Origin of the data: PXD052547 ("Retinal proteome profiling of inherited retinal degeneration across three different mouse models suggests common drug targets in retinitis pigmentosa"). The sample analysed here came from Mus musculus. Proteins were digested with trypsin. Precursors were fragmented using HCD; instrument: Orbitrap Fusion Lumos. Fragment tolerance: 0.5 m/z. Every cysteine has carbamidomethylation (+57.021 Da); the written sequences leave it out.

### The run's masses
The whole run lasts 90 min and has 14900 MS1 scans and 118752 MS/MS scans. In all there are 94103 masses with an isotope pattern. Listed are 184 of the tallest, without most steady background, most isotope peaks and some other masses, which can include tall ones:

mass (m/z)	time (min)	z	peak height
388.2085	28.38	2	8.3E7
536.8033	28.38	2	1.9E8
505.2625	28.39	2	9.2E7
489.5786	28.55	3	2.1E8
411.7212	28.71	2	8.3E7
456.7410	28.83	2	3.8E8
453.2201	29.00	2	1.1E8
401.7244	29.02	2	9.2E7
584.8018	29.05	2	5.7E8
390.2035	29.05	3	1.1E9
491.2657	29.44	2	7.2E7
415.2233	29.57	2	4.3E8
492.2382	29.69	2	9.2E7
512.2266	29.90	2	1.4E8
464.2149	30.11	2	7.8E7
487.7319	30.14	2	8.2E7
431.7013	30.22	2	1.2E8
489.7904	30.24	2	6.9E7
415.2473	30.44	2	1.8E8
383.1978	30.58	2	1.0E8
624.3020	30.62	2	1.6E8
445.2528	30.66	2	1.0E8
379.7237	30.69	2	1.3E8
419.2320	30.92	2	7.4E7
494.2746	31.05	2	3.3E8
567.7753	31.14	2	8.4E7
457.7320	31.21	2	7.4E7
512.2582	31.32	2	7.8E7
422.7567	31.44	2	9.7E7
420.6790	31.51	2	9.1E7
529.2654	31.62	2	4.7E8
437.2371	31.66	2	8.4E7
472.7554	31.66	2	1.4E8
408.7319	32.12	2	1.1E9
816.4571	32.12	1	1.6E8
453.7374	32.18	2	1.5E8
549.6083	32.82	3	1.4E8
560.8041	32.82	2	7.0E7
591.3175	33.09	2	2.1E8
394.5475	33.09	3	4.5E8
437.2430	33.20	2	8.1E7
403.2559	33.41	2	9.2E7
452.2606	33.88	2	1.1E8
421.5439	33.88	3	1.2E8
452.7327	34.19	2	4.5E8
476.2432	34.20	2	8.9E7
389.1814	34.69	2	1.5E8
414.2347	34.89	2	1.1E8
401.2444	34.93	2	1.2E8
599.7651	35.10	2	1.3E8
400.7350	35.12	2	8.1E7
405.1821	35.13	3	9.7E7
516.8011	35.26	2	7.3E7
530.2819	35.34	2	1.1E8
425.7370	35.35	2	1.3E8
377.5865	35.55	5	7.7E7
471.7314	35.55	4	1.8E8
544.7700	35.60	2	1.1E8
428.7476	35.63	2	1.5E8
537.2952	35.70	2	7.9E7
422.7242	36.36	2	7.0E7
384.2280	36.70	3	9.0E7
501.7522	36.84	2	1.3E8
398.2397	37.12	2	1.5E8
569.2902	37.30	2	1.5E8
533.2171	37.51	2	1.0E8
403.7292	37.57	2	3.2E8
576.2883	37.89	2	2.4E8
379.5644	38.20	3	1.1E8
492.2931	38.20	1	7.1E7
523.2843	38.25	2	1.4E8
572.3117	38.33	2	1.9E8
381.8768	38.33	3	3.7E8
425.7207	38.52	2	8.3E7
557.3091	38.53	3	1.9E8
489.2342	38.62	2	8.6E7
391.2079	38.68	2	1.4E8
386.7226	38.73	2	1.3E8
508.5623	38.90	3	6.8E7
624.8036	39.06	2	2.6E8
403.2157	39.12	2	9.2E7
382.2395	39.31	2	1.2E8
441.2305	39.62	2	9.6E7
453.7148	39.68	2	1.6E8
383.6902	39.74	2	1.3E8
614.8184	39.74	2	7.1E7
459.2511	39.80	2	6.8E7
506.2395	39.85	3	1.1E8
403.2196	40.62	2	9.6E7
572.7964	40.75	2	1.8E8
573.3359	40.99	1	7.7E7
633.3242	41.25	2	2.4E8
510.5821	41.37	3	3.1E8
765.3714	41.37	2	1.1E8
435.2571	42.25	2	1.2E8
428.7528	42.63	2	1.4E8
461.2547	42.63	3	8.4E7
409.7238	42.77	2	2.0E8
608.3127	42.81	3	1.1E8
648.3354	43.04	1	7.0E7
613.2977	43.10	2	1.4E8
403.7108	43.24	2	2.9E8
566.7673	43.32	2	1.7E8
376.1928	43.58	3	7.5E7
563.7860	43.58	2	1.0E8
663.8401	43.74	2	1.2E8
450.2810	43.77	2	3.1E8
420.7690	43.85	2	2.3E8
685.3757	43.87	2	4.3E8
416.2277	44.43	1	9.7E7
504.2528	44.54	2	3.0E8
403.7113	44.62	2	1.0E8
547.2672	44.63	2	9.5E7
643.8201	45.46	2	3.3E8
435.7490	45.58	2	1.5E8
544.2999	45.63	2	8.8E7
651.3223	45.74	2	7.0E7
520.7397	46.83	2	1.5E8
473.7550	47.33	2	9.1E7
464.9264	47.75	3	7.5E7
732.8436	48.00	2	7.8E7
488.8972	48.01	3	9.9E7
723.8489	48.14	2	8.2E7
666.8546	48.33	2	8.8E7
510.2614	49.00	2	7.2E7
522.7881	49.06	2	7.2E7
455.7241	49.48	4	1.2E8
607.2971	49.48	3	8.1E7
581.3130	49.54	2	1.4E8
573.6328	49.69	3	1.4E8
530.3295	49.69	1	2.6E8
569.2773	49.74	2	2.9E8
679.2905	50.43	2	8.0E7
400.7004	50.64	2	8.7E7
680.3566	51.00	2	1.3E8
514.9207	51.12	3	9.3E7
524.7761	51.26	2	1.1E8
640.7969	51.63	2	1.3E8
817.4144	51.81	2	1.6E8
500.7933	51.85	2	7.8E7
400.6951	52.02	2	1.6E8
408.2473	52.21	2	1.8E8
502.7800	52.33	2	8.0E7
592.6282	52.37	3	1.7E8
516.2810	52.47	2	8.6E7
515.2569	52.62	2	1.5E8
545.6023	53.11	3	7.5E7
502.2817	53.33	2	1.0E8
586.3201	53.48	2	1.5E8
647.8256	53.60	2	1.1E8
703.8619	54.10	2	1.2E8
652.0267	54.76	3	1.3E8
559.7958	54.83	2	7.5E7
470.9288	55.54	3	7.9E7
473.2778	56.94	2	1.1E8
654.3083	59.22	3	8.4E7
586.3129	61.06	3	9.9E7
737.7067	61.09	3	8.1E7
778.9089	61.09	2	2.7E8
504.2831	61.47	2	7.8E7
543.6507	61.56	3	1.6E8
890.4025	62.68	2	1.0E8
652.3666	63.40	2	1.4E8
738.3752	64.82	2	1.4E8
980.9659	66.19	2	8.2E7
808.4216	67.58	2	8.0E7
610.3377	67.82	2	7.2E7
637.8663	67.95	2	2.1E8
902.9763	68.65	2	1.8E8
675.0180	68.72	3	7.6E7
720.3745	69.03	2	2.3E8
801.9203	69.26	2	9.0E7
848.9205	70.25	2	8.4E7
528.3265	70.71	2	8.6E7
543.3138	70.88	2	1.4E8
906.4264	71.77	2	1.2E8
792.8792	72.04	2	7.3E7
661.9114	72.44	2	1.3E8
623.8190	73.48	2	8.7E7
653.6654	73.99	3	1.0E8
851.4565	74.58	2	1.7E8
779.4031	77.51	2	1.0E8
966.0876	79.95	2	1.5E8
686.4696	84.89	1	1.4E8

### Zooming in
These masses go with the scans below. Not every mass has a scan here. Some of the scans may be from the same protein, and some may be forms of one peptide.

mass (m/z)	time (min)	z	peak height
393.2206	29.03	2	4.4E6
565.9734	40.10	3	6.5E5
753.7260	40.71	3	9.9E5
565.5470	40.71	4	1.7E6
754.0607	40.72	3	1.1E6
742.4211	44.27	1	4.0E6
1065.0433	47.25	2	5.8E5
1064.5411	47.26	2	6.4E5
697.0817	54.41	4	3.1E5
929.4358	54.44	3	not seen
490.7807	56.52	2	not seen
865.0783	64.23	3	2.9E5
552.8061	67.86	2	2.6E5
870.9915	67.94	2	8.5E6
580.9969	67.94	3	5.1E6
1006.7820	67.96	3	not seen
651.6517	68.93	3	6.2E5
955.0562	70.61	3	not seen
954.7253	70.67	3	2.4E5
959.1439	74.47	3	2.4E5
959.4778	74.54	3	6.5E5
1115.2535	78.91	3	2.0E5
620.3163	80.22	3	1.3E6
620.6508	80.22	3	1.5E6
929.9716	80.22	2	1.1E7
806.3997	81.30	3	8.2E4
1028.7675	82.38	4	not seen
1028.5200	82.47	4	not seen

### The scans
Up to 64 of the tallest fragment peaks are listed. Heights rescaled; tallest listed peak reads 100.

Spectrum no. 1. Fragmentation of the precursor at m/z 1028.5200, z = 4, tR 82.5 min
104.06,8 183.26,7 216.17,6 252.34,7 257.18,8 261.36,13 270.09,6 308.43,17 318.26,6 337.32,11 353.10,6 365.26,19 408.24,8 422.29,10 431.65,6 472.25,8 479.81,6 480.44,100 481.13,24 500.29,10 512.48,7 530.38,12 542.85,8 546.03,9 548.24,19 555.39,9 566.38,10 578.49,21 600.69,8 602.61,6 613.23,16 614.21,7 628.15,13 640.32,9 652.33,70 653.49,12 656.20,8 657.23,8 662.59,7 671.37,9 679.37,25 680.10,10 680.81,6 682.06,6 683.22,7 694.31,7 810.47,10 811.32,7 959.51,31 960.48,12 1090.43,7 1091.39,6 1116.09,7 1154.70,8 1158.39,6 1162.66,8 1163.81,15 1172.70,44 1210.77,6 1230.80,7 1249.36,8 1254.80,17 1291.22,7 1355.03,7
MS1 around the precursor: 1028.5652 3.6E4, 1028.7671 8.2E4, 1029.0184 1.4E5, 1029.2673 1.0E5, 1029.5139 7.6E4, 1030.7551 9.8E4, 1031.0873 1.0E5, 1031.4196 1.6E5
Best candidate: SQQQKPEEEAVSSSQSPTATEIPGPLGSGLMPPLPFFNK (highly likely, 90%)
Protein: Reticulon-1 (Rtn1, Q8K0T0)
Fragment ions:
imm(M)	104.06
b2	216.17
y2	261.36
y3	408.24
b4	472.25
y8^2+	480.44
b9^2+	542.85
y9^2+	546.03
y4	555.39
b10^2+	578.49
y10^2+	602.61
b11^2+	628.15
y5	652.33
y5 isotope	653.49
b12^2+	671.37
b6-H2O	679.37
y8	959.51
y8 isotope	960.48
b24^2+	1249.36
b11	1254.80

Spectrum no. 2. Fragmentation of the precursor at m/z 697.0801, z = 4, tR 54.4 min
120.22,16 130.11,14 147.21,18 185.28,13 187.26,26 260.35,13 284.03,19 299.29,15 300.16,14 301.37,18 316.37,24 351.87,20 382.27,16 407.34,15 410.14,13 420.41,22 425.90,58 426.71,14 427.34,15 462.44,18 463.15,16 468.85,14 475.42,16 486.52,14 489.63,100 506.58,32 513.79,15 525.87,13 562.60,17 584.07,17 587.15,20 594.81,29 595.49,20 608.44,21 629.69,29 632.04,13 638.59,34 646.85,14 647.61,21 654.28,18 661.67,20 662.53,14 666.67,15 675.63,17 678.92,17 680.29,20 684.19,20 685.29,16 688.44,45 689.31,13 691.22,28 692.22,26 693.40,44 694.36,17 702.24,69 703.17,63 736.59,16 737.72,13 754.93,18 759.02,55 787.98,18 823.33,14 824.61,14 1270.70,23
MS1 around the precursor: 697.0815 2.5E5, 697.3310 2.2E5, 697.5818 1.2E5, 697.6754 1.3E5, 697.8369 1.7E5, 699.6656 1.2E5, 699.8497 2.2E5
Best candidate: HSTPHAAFQPNSQIGEEMSQNSFIK (almost certain, 99%)
Protein: Apoptotic chromatin condensation inducer in the nucleus (Acin1, Q9JIX8)
Fragment ions:
imm(F)	120.22
y1-NH3	130.11
y1	147.21
y2	260.35
b6^2+	316.37
b7^2+	351.87
y3	407.34
b9^2+	489.63
b14^3+	506.58
b11^2+	594.81
y5	608.44
b12^2+	638.59
b19^3+ or b7-H2O	684.19
b13-H2O^2+	693.40
b7 or b13^2+	702.24
y6	736.59
b14^2+	759.02
y7	823.33

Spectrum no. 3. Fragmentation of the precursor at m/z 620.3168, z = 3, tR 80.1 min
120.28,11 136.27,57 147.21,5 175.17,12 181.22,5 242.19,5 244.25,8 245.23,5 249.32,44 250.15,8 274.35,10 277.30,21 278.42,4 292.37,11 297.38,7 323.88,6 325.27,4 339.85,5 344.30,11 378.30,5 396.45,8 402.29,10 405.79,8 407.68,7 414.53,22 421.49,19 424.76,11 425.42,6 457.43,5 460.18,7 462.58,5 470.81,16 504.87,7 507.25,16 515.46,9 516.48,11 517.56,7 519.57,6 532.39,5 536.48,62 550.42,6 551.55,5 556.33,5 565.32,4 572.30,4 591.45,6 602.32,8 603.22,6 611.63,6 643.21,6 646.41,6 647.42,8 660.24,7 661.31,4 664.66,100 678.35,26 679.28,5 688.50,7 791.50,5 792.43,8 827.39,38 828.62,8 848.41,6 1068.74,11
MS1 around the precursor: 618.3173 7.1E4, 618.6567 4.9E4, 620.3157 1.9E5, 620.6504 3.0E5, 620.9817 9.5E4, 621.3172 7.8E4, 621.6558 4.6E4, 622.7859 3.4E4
Best candidate: YITGDQLGALYQDFVR (almost certain, 99%)
Protein: Gamma-enolase (Eno2, P17183)
Fragment ions:
imm(F)	120.28
imm(Y)	136.27
y1	175.17
a2	249.32
y2	274.35
b2	277.30
b3	378.30
y6^2+	414.53
y3	421.49
b8^2+	424.76
y7^2+	470.81
b5-H2O	532.39
y4	536.48
b5	550.42
y10^2+	591.45
y5-NH3	647.42
y5	664.66
b6	678.35
b6 isotope	679.28
b7	791.50
y6	827.39
y9	1068.74

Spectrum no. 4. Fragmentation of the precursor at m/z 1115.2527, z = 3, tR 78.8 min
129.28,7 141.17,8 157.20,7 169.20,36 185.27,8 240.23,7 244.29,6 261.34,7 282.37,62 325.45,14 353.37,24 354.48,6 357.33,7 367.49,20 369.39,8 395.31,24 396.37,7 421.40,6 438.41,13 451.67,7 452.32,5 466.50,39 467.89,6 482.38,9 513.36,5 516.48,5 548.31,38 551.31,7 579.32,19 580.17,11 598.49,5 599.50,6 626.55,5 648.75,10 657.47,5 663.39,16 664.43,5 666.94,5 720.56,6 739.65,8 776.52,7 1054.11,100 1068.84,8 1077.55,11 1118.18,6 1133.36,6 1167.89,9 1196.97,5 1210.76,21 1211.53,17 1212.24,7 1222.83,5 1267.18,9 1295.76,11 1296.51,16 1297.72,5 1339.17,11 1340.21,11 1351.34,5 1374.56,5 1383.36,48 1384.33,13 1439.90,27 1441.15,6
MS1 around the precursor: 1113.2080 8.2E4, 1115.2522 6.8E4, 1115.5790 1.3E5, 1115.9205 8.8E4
Best candidate: IAPALISSGISVVEQEKLDNLM[Oxidation]LELDGTENK isolated at M+1 (more likely than not, 70%); or IAPALISSGISVVEQEKLDN[Deamidated]LM[Oxidation]LELDGTENK (less likely, 10%); or IAPALISSGISVVEQ[Deamidated]EKLDNLM[Oxidation]LELDGTENK (less likely, 5%)
Protein: Gamma-enolase (Eno2, P17183)
Fragment ions under the best match:
y1-H2O	129.28
a2	157.20
b2	185.27
y2-NH3	244.29
y2	261.34
b3	282.37
b4	353.37
b4 isotope	354.48
a5	438.41
b5	466.50
y5	548.31
b6	579.32
y6	663.39
y6 isotope	664.43
y7	776.52
y30^3+	1077.55
y21^2+ or b23-H2O^2+	1210.76
y22^2+	1267.18
y23^2+	1295.76
y24^2+	1339.17

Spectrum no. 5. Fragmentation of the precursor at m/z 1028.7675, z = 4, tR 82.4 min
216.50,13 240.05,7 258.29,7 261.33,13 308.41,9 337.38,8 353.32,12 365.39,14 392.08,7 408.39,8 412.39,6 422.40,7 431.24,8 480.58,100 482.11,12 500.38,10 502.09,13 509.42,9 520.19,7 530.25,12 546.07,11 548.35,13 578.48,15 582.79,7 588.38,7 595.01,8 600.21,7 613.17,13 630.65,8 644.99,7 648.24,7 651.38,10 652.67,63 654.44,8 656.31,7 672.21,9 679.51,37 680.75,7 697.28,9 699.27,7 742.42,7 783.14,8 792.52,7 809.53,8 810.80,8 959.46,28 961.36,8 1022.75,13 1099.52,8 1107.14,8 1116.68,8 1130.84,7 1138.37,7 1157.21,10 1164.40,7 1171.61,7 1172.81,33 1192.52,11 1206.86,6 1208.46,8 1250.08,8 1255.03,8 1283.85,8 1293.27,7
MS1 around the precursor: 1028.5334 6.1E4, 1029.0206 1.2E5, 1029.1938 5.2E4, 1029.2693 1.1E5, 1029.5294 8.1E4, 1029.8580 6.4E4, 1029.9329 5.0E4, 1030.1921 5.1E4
Best candidate: SQQQKPEEEAVSSSQSPTATEIPGPLGSGLMPPLPFFNK isolated at M+1 (highly likely, 85%)
Protein: Reticulon-1 (Rtn1, Q8K0T0)
Fragment ions:
y2	261.33
y3	408.39
y8^2+	480.58
y9^2+	546.07
b10^2+	578.48
y5	652.67
b6-H2O	679.51
b6	697.28
b7-NH3	809.53
y8	959.46

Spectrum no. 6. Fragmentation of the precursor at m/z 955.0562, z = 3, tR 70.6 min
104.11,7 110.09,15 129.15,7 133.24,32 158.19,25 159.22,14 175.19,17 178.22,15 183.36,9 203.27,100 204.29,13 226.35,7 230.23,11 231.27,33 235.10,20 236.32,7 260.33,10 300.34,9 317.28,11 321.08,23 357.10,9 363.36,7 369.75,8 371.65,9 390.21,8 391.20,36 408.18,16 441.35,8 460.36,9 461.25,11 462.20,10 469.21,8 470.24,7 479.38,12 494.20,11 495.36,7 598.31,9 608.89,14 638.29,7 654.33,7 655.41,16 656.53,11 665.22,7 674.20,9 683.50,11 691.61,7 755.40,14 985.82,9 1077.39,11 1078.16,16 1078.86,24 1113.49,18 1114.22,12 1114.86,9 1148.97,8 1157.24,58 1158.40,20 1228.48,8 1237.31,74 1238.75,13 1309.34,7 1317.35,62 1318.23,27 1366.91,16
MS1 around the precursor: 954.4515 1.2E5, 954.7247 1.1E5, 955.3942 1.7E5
Best candidate: MVCCSAWSEDHPICN[Deamidated]LFTCGFDR (more likely than not, 75%)
Protein: WD repeat-containing protein 37 (Wdr37, Q8CBE3), if the peptide is right
Fragment ions:
imm(H)	110.09
y1-NH3	158.19
y1	175.19
a2	203.27
b2	231.27
a3	363.36
b3	391.20
y4	494.20
b5	638.29
y5	654.33
y6	755.40
y17^2+	1078.16
y18^2+ or y9-NH3	1113.49
y19^2+	1157.24
y20^2+	1237.31
y21^2+	1317.35
y22^2+	1366.91

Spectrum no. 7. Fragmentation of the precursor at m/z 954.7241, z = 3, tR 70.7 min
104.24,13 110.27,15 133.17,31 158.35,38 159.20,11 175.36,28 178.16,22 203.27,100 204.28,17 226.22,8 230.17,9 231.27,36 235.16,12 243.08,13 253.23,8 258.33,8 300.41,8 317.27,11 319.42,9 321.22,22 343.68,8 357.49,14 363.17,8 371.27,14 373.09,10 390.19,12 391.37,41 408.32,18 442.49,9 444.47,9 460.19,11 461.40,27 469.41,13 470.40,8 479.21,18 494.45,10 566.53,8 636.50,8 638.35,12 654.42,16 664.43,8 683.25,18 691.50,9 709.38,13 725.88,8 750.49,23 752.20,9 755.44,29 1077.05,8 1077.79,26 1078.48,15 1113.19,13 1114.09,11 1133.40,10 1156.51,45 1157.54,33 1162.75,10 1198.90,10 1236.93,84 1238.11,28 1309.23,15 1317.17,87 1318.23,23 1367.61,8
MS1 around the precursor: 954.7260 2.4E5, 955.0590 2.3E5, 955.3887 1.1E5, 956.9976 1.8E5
Best candidate: MVCCSAWSEDHPICNLFTCGFDR (highly likely, 90%)
Protein: WD repeat-containing protein 37 (Wdr37, Q8CBE3)
Fragment ions:
imm(M)	104.24
imm(H)	110.27
imm(W)	159.20
y1	175.36
a2	203.27
b2	231.27
b3	391.37
y4	494.45
b5	638.35
y5	654.42
b6	709.38
y12^2+	750.49
y6	755.44
y17^2+	1077.79
y18^2+	1113.19
y19^2+	1156.51
y20^2+	1236.93

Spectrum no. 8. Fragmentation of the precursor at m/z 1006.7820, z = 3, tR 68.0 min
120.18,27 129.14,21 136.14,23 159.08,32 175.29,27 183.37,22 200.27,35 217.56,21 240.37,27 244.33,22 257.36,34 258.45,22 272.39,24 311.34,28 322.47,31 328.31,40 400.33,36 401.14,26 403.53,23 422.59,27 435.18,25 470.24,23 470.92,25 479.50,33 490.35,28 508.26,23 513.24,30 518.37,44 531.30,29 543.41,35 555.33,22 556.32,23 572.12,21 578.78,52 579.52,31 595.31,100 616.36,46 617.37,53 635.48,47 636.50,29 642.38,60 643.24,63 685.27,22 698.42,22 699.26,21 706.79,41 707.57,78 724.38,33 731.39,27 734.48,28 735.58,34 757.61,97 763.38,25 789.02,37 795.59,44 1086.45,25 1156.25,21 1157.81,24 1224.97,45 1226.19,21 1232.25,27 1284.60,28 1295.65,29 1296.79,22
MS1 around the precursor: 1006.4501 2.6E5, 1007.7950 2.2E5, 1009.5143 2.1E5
Best candidate: RQDLEDSLQAQQYFADANEAESWM[Oxidation]R isolated at M+1 (more likely than not, 75%); or RQDLEDSLQAQQ[Deamidated]YFADANEAESWM[Oxidation]R (less likely, 5%); or RQDLEDSLQ[Deamidated]AQQYFADANEAESWM[Oxidation]R (less likely, 5%)
Protein: Spectrin alpha chain, non-erythrocytic 1 (Sptan1, P16546)
Fragment ions under the best match:
imm(F)	120.18
a1	129.14
imm(Y)	136.14
imm(W)	159.08
y1	175.29
a2 or b4^2+	257.36
y2	322.47
b3	400.33
b8^2+	479.50
y3-H2O	490.35
y3	508.26
b9^2+	543.41
y9^2+	555.33
y4	595.31
b5	642.38
b11^2+	643.24
b12^2+	706.79
y5	724.38
b6	757.61
y6	795.59
b11	1284.60
y11	1295.65
y11 isotope	1296.79

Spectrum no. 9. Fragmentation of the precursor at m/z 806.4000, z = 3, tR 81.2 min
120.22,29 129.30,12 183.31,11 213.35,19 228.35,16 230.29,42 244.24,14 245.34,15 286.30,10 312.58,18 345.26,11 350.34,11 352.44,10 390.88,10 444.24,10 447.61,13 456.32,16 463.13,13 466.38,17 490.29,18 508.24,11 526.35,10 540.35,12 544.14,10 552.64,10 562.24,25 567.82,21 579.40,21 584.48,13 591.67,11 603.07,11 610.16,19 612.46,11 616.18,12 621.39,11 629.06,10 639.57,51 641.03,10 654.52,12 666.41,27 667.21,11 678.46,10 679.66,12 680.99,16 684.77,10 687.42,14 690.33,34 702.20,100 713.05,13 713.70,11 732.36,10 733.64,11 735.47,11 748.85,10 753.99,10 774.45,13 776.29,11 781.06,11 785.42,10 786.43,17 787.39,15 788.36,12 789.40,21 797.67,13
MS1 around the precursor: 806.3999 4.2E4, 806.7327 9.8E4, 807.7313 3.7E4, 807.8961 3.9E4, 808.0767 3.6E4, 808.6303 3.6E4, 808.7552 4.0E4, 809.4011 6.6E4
Best candidate: KDVLQEMEMLNAFSTTIHVPN (almost certain, 99%)
Protein: Vesicle-fusing ATPase (Nsf, P46460)
Fragment ions:
imm(F)	120.22
y2	230.29
b2	244.24
b4	456.32
y4	466.38
y10^2+	544.14
y5	579.40
b5	584.48
b11^2+	666.41
b12^2+	702.20

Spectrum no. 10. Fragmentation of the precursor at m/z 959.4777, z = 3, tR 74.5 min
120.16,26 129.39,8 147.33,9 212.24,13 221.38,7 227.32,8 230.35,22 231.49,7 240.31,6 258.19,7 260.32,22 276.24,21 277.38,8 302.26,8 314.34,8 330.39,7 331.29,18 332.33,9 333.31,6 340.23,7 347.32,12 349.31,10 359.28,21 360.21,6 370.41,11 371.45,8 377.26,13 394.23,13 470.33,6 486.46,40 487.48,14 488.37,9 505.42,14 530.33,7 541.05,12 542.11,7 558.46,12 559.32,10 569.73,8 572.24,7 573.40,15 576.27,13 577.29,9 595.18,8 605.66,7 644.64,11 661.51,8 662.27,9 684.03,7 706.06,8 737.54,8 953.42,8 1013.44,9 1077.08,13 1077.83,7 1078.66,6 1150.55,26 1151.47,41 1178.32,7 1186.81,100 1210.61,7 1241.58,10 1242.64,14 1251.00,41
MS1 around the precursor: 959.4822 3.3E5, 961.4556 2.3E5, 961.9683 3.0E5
Best candidate: AGTFQAFEQFGQQLLAHGHYASPEIK isolated at M+1 (more likely than not, 80%)
Protein: Spectrin alpha chain, non-erythrocytic 1 (Sptan1, P16546), if the peptide is right
Fragment ions:
imm(F)	120.16
b2 or y1-H2O	129.39
y1	147.33
b3-H2O	212.24
b3	230.35
y2	260.32
a4	349.31
b4-H2O	359.28
b4-H2O isotope	360.21
b4	377.26
y4	486.46
y4 isotope	487.48
b5	505.42
b6-H2O	558.46
y5	573.40
b6	576.27
y11^2+	605.66
y6	644.64
y12^2+	662.27
prec-H2O^3+	953.42
y19^2+	1077.08
y20^2+	1150.55

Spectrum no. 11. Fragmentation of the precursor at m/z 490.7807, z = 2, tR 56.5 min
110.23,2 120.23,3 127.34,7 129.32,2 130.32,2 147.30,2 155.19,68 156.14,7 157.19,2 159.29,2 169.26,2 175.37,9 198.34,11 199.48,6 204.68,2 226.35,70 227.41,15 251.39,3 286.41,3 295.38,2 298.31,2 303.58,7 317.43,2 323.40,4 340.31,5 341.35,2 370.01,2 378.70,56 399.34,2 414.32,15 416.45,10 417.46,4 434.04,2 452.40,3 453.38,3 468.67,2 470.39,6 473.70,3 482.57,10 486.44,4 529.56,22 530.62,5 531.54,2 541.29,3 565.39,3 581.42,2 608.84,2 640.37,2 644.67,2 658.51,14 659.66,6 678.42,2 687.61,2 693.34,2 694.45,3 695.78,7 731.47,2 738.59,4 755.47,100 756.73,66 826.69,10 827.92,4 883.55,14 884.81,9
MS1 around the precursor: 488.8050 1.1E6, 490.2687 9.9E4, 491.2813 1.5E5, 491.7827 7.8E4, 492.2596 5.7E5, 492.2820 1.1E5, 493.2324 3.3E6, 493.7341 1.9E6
Best candidate: PGAPELLQR (almost certain, 99%)
Protein: Chronophin (Pdxp, P60487)
Fragment ions:
a2	127.34
b2	155.19
y1	175.37
a3	198.34
b3	226.35
y2-NH3	286.41
b4	323.40
y6^2+	378.70
y3	416.45
b5	452.40
y4	529.56
y4 isotope	530.62
b6	565.39
y5	658.51
y5 isotope	659.66
b7	678.42
y6-NH3	738.59
y6	755.47
y7	826.69
y8	883.55

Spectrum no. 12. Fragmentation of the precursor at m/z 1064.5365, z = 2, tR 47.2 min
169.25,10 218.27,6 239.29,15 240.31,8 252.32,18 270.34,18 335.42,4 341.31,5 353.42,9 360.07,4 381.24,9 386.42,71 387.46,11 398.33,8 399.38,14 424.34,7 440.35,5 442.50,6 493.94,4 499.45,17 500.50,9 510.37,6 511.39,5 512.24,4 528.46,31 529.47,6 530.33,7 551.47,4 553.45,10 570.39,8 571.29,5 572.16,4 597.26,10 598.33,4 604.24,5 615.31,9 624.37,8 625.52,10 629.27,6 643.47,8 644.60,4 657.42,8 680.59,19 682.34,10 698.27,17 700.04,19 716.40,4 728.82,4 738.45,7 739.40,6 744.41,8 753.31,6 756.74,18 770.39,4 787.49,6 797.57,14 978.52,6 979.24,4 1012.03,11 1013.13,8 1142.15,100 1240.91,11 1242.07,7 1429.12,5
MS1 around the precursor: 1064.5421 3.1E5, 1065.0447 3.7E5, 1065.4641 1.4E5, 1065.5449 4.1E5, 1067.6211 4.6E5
Best candidate: ATPATEESTVPATQSSALPAAK (highly likely, 90%)
Protein: CaM kinase-like vesicle-associated protein (Camkv, Q3UHL1)
Fragment ions:
y2	218.27
b3-H2O	252.32
b3	270.34
b4	341.31
y4	386.42
y4 isotope	387.46
b5-H2O	424.34
b5	442.50
y5	499.45
b6-H2O or y6-NH3	553.45
y6	570.39
y7	657.42
b7-H2O	682.34
b8	787.49
y13	1240.91
y13 isotope	1242.07

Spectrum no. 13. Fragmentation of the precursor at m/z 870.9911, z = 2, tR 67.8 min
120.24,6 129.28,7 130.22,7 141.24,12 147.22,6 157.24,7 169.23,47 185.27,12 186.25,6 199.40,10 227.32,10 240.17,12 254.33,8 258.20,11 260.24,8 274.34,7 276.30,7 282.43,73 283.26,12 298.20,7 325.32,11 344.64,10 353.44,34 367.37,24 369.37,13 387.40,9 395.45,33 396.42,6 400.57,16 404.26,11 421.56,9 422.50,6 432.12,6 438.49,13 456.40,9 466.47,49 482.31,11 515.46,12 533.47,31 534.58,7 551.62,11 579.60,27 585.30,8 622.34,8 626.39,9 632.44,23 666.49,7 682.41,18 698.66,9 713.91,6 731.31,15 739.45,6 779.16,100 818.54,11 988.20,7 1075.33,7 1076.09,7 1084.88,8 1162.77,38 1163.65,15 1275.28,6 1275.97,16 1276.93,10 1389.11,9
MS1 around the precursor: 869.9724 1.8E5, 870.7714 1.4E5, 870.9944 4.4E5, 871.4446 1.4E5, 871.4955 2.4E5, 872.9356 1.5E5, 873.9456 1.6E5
Best candidate: IAPALISSGISVVEQEK (almost certain, 99%)
Protein: Gamma-enolase (Eno2, P17183)
Fragment ions:
y1-H2O	129.28
y1	147.22
a2	157.24
b2	185.27
a3	254.33
y2	276.30
b3	282.43
a4	325.32
b4	353.44
y3-NH3	387.40
y3	404.26
a5	438.49
b5	466.47
y4-H2O	515.46
y4	533.47
y4 isotope	534.58
a6	551.62
b6	579.60
y5	632.44
b7	666.49
y15^2+	779.16
y7	818.54
y11	1162.77
y11 isotope	1163.65
y12	1275.97
y12 isotope	1276.93
y13	1389.11

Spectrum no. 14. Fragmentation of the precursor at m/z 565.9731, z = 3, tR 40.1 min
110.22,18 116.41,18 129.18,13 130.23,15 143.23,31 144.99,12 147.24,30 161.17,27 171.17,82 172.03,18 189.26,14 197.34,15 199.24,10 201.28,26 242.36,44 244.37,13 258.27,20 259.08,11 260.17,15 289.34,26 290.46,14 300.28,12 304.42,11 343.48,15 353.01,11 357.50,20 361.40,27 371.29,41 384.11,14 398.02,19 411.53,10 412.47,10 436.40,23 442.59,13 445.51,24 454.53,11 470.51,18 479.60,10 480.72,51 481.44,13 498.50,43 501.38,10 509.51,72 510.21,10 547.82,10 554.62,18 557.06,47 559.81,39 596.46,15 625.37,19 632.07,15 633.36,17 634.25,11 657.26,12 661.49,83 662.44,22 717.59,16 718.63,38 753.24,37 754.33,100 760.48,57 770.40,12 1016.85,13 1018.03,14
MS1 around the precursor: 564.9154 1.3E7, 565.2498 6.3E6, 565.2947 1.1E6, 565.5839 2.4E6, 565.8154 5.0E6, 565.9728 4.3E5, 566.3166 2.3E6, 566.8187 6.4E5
Best candidate: EQNHIMAERNVLLK isolated at M+1 (more likely than not, 70%)
Protein: Serine/threonine-protein kinase Sgk2 (Sgk2, Q9QZS5), if the peptide is right
Fragment ions:
imm(H)	110.22
y1-H2O	129.18
y1	147.24
y2-H2O	242.36
b2	258.27
y2	260.17
y4-H2O	454.53
b12^3+	479.60
b4	509.51
prec-H2O^3+	559.81
b12^2+	718.63
b6	753.24

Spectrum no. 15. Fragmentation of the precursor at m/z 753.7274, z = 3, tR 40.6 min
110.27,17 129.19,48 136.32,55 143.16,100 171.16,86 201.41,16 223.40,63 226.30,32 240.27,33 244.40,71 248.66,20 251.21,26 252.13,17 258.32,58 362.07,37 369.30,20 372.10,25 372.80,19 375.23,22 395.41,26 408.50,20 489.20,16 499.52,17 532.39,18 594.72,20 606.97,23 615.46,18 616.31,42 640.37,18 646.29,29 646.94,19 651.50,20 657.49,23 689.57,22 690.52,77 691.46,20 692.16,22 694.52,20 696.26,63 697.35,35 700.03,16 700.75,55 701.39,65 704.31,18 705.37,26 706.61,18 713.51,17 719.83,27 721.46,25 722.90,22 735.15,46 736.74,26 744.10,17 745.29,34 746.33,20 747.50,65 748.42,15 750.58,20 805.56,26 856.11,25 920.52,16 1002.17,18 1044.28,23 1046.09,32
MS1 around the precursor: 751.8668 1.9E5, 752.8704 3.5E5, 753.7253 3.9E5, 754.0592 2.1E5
Best candidate: GLSYETTESPRPVGQVADKPK (highly likely, 90%)
Protein: Reticulon-1 (Rtn1, Q8K0T0)
Fragment ions:
y1-H2O	129.19
imm(Y)	136.32
a2	143.16
b2	171.16
y2-H2O	226.30
b3-H2O	240.27
y2	244.40
b3	258.32
b5-H2O	532.39
b6	651.50
y6	657.49
b20^3+	705.37
y20^3+	735.15

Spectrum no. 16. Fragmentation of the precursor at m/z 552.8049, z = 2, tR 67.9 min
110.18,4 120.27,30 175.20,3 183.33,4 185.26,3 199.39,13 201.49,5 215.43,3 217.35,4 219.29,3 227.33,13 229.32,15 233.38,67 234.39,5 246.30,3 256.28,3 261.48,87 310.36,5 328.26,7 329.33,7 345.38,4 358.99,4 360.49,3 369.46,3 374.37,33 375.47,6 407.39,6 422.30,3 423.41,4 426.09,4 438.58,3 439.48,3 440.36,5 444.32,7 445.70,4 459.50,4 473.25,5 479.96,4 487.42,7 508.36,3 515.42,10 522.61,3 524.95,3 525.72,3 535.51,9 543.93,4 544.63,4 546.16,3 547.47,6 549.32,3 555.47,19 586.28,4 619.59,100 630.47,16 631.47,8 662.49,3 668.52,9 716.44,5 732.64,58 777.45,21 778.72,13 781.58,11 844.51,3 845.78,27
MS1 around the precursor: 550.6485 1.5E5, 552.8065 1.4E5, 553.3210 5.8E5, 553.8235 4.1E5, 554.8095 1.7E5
Best candidate: LDVFDAVVAR (highly likely, 90%)
Protein: High affinity choline transporter 1 (Slc5a7, Q8BGY9)
Fragment ions:
imm(F)	120.27
y1	175.20
b2	229.32
y2	246.30
y3	345.38
y4	444.32
y5	515.42
y6	630.47
y6 isotope	631.47
y7	777.45

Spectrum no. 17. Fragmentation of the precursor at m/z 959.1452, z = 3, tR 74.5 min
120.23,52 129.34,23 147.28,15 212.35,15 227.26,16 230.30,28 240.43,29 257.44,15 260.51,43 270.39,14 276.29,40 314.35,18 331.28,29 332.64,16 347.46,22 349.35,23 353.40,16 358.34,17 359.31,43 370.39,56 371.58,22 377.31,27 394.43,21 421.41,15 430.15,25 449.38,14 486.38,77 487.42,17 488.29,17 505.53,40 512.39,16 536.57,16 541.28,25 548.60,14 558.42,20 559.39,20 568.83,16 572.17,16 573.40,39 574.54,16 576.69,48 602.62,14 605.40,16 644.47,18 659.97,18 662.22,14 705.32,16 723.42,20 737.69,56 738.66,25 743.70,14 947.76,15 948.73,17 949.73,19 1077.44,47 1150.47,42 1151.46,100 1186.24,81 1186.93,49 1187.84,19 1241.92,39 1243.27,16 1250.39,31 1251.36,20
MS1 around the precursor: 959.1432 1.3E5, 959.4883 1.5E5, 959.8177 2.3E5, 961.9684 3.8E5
Best candidate: AGTFQAFEQFGQQLLAHGHYASPEIK (almost certain, 99%)
Protein: Spectrin alpha chain, non-erythrocytic 1 (Sptan1, P16546)
Fragment ions:
imm(F)	120.23
b2 or y1-H2O	129.34
y1	147.28
b3-H2O	212.35
b3	230.30
y2	260.51
a4	349.35
b4-H2O	359.31
b4	377.31
y4	486.38
b5	505.53
b6-H2O	558.42
y5	573.40
y5 isotope	574.54
b6	576.69
y6	644.47
y12^2+	662.22
b7	723.42
y17^2+	948.73
y19^2+	1077.44
y21^2+	1186.24
y22^2+	1250.39

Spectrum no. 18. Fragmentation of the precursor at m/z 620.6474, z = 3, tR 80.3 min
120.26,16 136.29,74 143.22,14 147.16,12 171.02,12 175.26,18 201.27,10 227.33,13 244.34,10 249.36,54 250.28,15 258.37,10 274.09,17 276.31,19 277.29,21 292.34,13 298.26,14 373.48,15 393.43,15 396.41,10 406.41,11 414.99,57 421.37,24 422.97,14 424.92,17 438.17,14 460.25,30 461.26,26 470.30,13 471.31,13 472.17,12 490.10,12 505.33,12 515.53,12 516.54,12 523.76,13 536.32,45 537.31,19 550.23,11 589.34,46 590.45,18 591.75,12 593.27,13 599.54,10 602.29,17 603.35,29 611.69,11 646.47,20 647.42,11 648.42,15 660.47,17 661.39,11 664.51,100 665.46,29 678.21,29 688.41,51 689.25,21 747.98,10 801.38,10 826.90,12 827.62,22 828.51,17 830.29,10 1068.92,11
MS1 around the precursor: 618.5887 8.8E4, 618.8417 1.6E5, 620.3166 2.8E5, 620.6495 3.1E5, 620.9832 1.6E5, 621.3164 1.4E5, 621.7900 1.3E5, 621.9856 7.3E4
Best candidate: YITGDQLGALYQDFVR isolated at M+1 (about even, 55%); or YITGDQLGALYQ[Deamidated]DFVR (less likely, 30%)
Protein: Gamma-enolase (Eno2, P17183)
Fragment ions under the best match:
imm(F)	120.26
imm(Y)	136.29
y1	175.26
a2	249.36
b2	277.29
y3	421.37
b8^2+	424.92
b9^2+	460.25
y4	536.32
y4 isotope	537.31
b5	550.23
b11-H2O^2+	589.34
y10^2+	591.75
y5-H2O or y11-H2O^2+	646.47
b6-H2O	660.47
y5	664.51
y5 isotope	665.46
y6	827.62

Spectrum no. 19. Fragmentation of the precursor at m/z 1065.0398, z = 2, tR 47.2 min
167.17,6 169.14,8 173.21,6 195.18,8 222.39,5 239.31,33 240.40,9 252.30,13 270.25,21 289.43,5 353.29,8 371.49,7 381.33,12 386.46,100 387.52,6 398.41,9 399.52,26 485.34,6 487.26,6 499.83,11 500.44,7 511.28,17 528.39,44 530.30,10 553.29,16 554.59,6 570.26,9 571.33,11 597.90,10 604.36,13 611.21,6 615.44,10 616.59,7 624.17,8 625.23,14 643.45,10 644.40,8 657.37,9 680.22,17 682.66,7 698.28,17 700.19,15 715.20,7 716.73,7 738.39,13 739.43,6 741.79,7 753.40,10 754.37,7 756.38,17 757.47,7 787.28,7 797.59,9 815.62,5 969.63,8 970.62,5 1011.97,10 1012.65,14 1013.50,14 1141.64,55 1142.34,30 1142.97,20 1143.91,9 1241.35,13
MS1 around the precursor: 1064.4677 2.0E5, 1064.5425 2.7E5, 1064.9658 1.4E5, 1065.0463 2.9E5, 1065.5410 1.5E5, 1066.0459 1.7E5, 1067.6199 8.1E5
Best candidate: ATPATEESTVPATQSSALPAAK isolated at M+1 (highly likely, 85%)
Protein: CaM kinase-like vesicle-associated protein (Camkv, Q3UHL1)
Fragment ions:
b2	173.21
b3-H2O	252.30
b3	270.25
y3	289.43
y4	386.46
y4 isotope	387.52
b6-H2O or y6-NH3	553.29
y6	570.26
b6	571.33
y7	657.37
b7	700.19
y15^2+	715.20
b8	787.28
b10-H2O or y20-H2O^2+	969.63
y12	1141.64

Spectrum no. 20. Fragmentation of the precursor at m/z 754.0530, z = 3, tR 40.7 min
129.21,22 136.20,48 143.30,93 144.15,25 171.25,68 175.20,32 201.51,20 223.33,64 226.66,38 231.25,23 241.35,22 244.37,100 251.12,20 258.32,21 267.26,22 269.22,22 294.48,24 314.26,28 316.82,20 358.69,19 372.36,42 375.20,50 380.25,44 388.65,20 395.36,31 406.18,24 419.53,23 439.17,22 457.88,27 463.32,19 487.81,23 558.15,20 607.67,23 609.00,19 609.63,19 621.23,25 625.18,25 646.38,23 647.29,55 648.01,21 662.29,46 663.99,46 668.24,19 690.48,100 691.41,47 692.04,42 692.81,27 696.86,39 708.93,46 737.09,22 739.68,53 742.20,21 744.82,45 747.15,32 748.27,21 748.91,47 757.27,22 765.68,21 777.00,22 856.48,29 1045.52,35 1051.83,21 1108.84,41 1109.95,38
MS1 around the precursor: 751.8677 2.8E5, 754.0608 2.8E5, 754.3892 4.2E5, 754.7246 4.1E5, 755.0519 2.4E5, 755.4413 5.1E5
Best candidate: GLSYETTESPRPVGQ[Deamidated]VADKPK (about even, 40%); or GLSYETTESPR[Deamidated]PVGQVADKPK (less likely, 15%)
Protein: Reticulon-1 (Rtn1, Q8K0T0), if the peptide is right
Fragment ions under the best match:
y1-H2O	129.21
imm(Y)	136.20
a2	143.30
b2	171.25
y2	244.37
b3	258.32
y3	372.36
y12^2+	647.29
y13^2+	690.48
y19^2+	1045.52

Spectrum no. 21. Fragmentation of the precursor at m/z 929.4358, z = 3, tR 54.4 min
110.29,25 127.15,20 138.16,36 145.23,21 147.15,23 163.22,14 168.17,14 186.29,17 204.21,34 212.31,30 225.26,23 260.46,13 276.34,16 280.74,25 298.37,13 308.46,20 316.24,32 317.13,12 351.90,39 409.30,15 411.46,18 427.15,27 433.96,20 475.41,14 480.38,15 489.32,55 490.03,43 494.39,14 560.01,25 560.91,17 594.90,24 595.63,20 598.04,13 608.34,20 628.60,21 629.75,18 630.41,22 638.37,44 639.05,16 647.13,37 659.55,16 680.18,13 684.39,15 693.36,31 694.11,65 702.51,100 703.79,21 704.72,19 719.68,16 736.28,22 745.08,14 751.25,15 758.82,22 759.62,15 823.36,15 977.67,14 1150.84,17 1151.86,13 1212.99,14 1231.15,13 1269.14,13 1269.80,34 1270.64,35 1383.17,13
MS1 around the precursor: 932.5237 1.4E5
Best candidate: HSTPHAAFQPNSQIGEEMSQNSFIK isolated at M+1 (more likely than not, 65%); or HSTPHAAFQPNSQ[Deamidated]IGEEMSQNSFIK (less likely, 10%)
Protein: Apoptotic chromatin condensation inducer in the nucleus (Acin1, Q9JIX8), if the peptide is right
Fragment ions under the best match:
imm(H)	110.29
y1	147.15
y3^2+	204.21
b4^2+	212.31
b2	225.26
y2	260.46
b5^2+	280.74
a3	298.37
b6^2+	316.24
b7^2+	351.90
b9^2+	489.32
y4	494.39
b11^2+	594.90
y5	608.34
b12^2+	638.37
b7-H2O or b19^3+	684.39
b13-H2O^2+	693.36
b7 or b13^2+	702.51
y6	736.28
y7	823.36
b9	977.67
y11	1269.80

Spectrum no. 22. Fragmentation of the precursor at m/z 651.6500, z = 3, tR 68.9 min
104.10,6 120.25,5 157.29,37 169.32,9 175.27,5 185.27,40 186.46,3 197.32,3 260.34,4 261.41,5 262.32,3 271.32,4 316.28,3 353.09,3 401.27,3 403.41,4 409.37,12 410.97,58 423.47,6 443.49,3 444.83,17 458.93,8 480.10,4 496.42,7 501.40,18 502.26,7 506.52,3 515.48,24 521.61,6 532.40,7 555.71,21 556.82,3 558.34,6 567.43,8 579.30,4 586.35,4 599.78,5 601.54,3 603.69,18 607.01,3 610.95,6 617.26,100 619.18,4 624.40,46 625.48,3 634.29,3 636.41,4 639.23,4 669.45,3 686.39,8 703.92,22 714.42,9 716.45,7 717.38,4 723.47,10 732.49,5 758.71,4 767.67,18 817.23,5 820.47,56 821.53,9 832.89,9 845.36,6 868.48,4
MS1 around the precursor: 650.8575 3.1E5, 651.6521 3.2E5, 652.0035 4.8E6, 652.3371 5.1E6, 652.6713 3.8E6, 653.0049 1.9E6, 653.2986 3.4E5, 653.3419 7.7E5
Best candidate: SSLSSAQADFNQLAELDR isolated at M+1 (more likely than not, 80%); or SSLSSAQADFNQ[Deamidated]LAELDR (less likely, 5%)
Protein: Spectrin alpha chain, non-erythrocytic 1 (Sptan1, P16546)
Fragment ions under the best match:
imm(F)	120.25
y1-H2O or b2-H2O	157.29
a3	260.34
y3	403.41
b6-H2O or y4-NH3	515.48
y4	532.40
y5	603.69
y10^2+	610.95
b8-H2O	714.42
y6	716.45
y6 isotope	717.38
b8	732.49
y15^2+	832.89

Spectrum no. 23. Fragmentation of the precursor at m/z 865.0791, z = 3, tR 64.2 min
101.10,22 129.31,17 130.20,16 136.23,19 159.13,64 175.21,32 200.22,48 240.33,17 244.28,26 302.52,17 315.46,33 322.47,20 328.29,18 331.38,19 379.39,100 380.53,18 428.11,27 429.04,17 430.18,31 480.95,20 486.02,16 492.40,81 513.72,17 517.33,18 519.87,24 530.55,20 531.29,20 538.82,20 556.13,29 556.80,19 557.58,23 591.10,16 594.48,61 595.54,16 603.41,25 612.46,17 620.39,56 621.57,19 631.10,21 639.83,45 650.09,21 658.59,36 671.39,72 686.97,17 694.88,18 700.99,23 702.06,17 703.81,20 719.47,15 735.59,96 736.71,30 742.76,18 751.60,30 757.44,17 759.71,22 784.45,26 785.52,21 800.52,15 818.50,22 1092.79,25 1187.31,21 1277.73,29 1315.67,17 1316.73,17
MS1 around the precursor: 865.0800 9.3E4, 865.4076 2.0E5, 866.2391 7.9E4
Best candidate: YTEHSTVGLAQQWDQLDQLGM[Oxidation]R isolated at M+1 (highly likely, 85%)
Protein: Spectrin alpha chain, non-erythrocytic 1 (Sptan1, P16546)
Fragment ions:
imm(Y)	136.23
imm(W)	159.13
y1	175.21
y3	379.39
y3 isotope	380.53
y4	492.40
b10^2+	530.55
b4	531.29
b11^2+	594.48
y5-NH3	603.41
y5	620.39
y5 isotope	621.57
b12^2+	658.59
y11^2+	703.81
b6	719.47
y6	735.59
y6 isotope	736.71
b13^2+	751.60
b7	818.50
y10	1277.73
b12	1315.67
b12 isotope	1316.73

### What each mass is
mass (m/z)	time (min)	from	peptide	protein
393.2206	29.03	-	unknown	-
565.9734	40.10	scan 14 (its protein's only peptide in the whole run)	EQNHIMAERNVLLK isolated at M+1 (uncertain)	Sgk2, if the peptide is right (rests on one peptide)
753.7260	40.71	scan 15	GLSYETTESPRPVGQVADKPK	Rtn1
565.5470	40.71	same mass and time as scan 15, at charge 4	GLSYETTESPRPVGQVADKPK	Rtn1
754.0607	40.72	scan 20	GLSYETTESPRPVGQ[Deamidated]VADKPK (only a guess)	Rtn1, if the peptide is right
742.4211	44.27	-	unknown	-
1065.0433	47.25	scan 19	ATPATEESTVPATQSSALPAAK isolated at M+1	Camkv
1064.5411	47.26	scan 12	ATPATEESTVPATQSSALPAAK	Camkv
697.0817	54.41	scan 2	HSTPHAAFQPNSQIGEEMSQNSFIK	Acin1
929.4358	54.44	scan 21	HSTPHAAFQPNSQIGEEMSQNSFIK isolated at M+1 (uncertain)	Acin1, if the peptide is right
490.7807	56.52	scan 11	PGAPELLQR	Pdxp
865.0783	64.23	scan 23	YTEHSTVGLAQQWDQLDQLGM[Oxidation]R isolated at M+1	Sptan1
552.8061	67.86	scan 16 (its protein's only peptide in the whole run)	LDVFDAVVAR	Slc5a7 (rests on one peptide)
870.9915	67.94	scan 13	IAPALISSGISVVEQEK	Eno2
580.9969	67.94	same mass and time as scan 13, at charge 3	IAPALISSGISVVEQEK	Eno2
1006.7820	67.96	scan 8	RQDLEDSLQAQQYFADANEAESWM[Oxidation]R isolated at M+1 (modification uncertain)	Sptan1
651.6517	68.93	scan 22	SSLSSAQADFNQLAELDR isolated at M+1 (uncertain)	Sptan1
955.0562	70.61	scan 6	MVCCSAWSEDHPICN[Deamidated]LFTCGFDR (uncertain)	Wdr37, if the peptide is right
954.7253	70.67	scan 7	MVCCSAWSEDHPICNLFTCGFDR	Wdr37
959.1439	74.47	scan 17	AGTFQAFEQFGQQLLAHGHYASPEIK	Sptan1
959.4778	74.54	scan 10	AGTFQAFEQFGQQLLAHGHYASPEIK isolated at M+1 (uncertain)	Sptan1, if the peptide is right
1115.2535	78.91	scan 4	IAPALISSGISVVEQEKLDNLM[Oxidation]LELDGTENK isolated at M+1 (modification uncertain)	Eno2
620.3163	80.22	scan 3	YITGDQLGALYQDFVR	Eno2
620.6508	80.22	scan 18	YITGDQLGALYQDFVR isolated at M+1 (uncertain)	Eno2
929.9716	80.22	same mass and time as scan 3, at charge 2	YITGDQLGALYQDFVR	Eno2
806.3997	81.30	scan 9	KDVLQEMEMLNAFSTTIHVPN	Nsf
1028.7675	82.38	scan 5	SQQQKPEEEAVSSSQSPTATEIPGPLGSGLMPPLPFFNK isolated at M+1	Rtn1
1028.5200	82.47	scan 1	SQQQKPEEEAVSSSQSPTATEIPGPLGSGLMPPLPFFNK	Rtn1

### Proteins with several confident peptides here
- Scans 1, 5 and 15: 2 peptides of Reticulon-1 (Rtn1, Q8K0T0). These scans cover residues 365-385 and 552-590 of its 780 residues. Scan 20 may belong here too.
- Scans 3, 4, 13 and 18: 3 peptides of Gamma-enolase (Eno2, P17183). These scans cover residues 73-103 and 270-285 of its 434 residues.
- Scans 8, 17, 22 and 23: 4 peptides of Spectrin alpha chain, non-erythrocytic 1 (Sptan1, P16546). These scans cover residues 883-907, 1392-1417, 2138-2155 and 2282-2303 of its 2472 residues. Scan 10 may belong here too.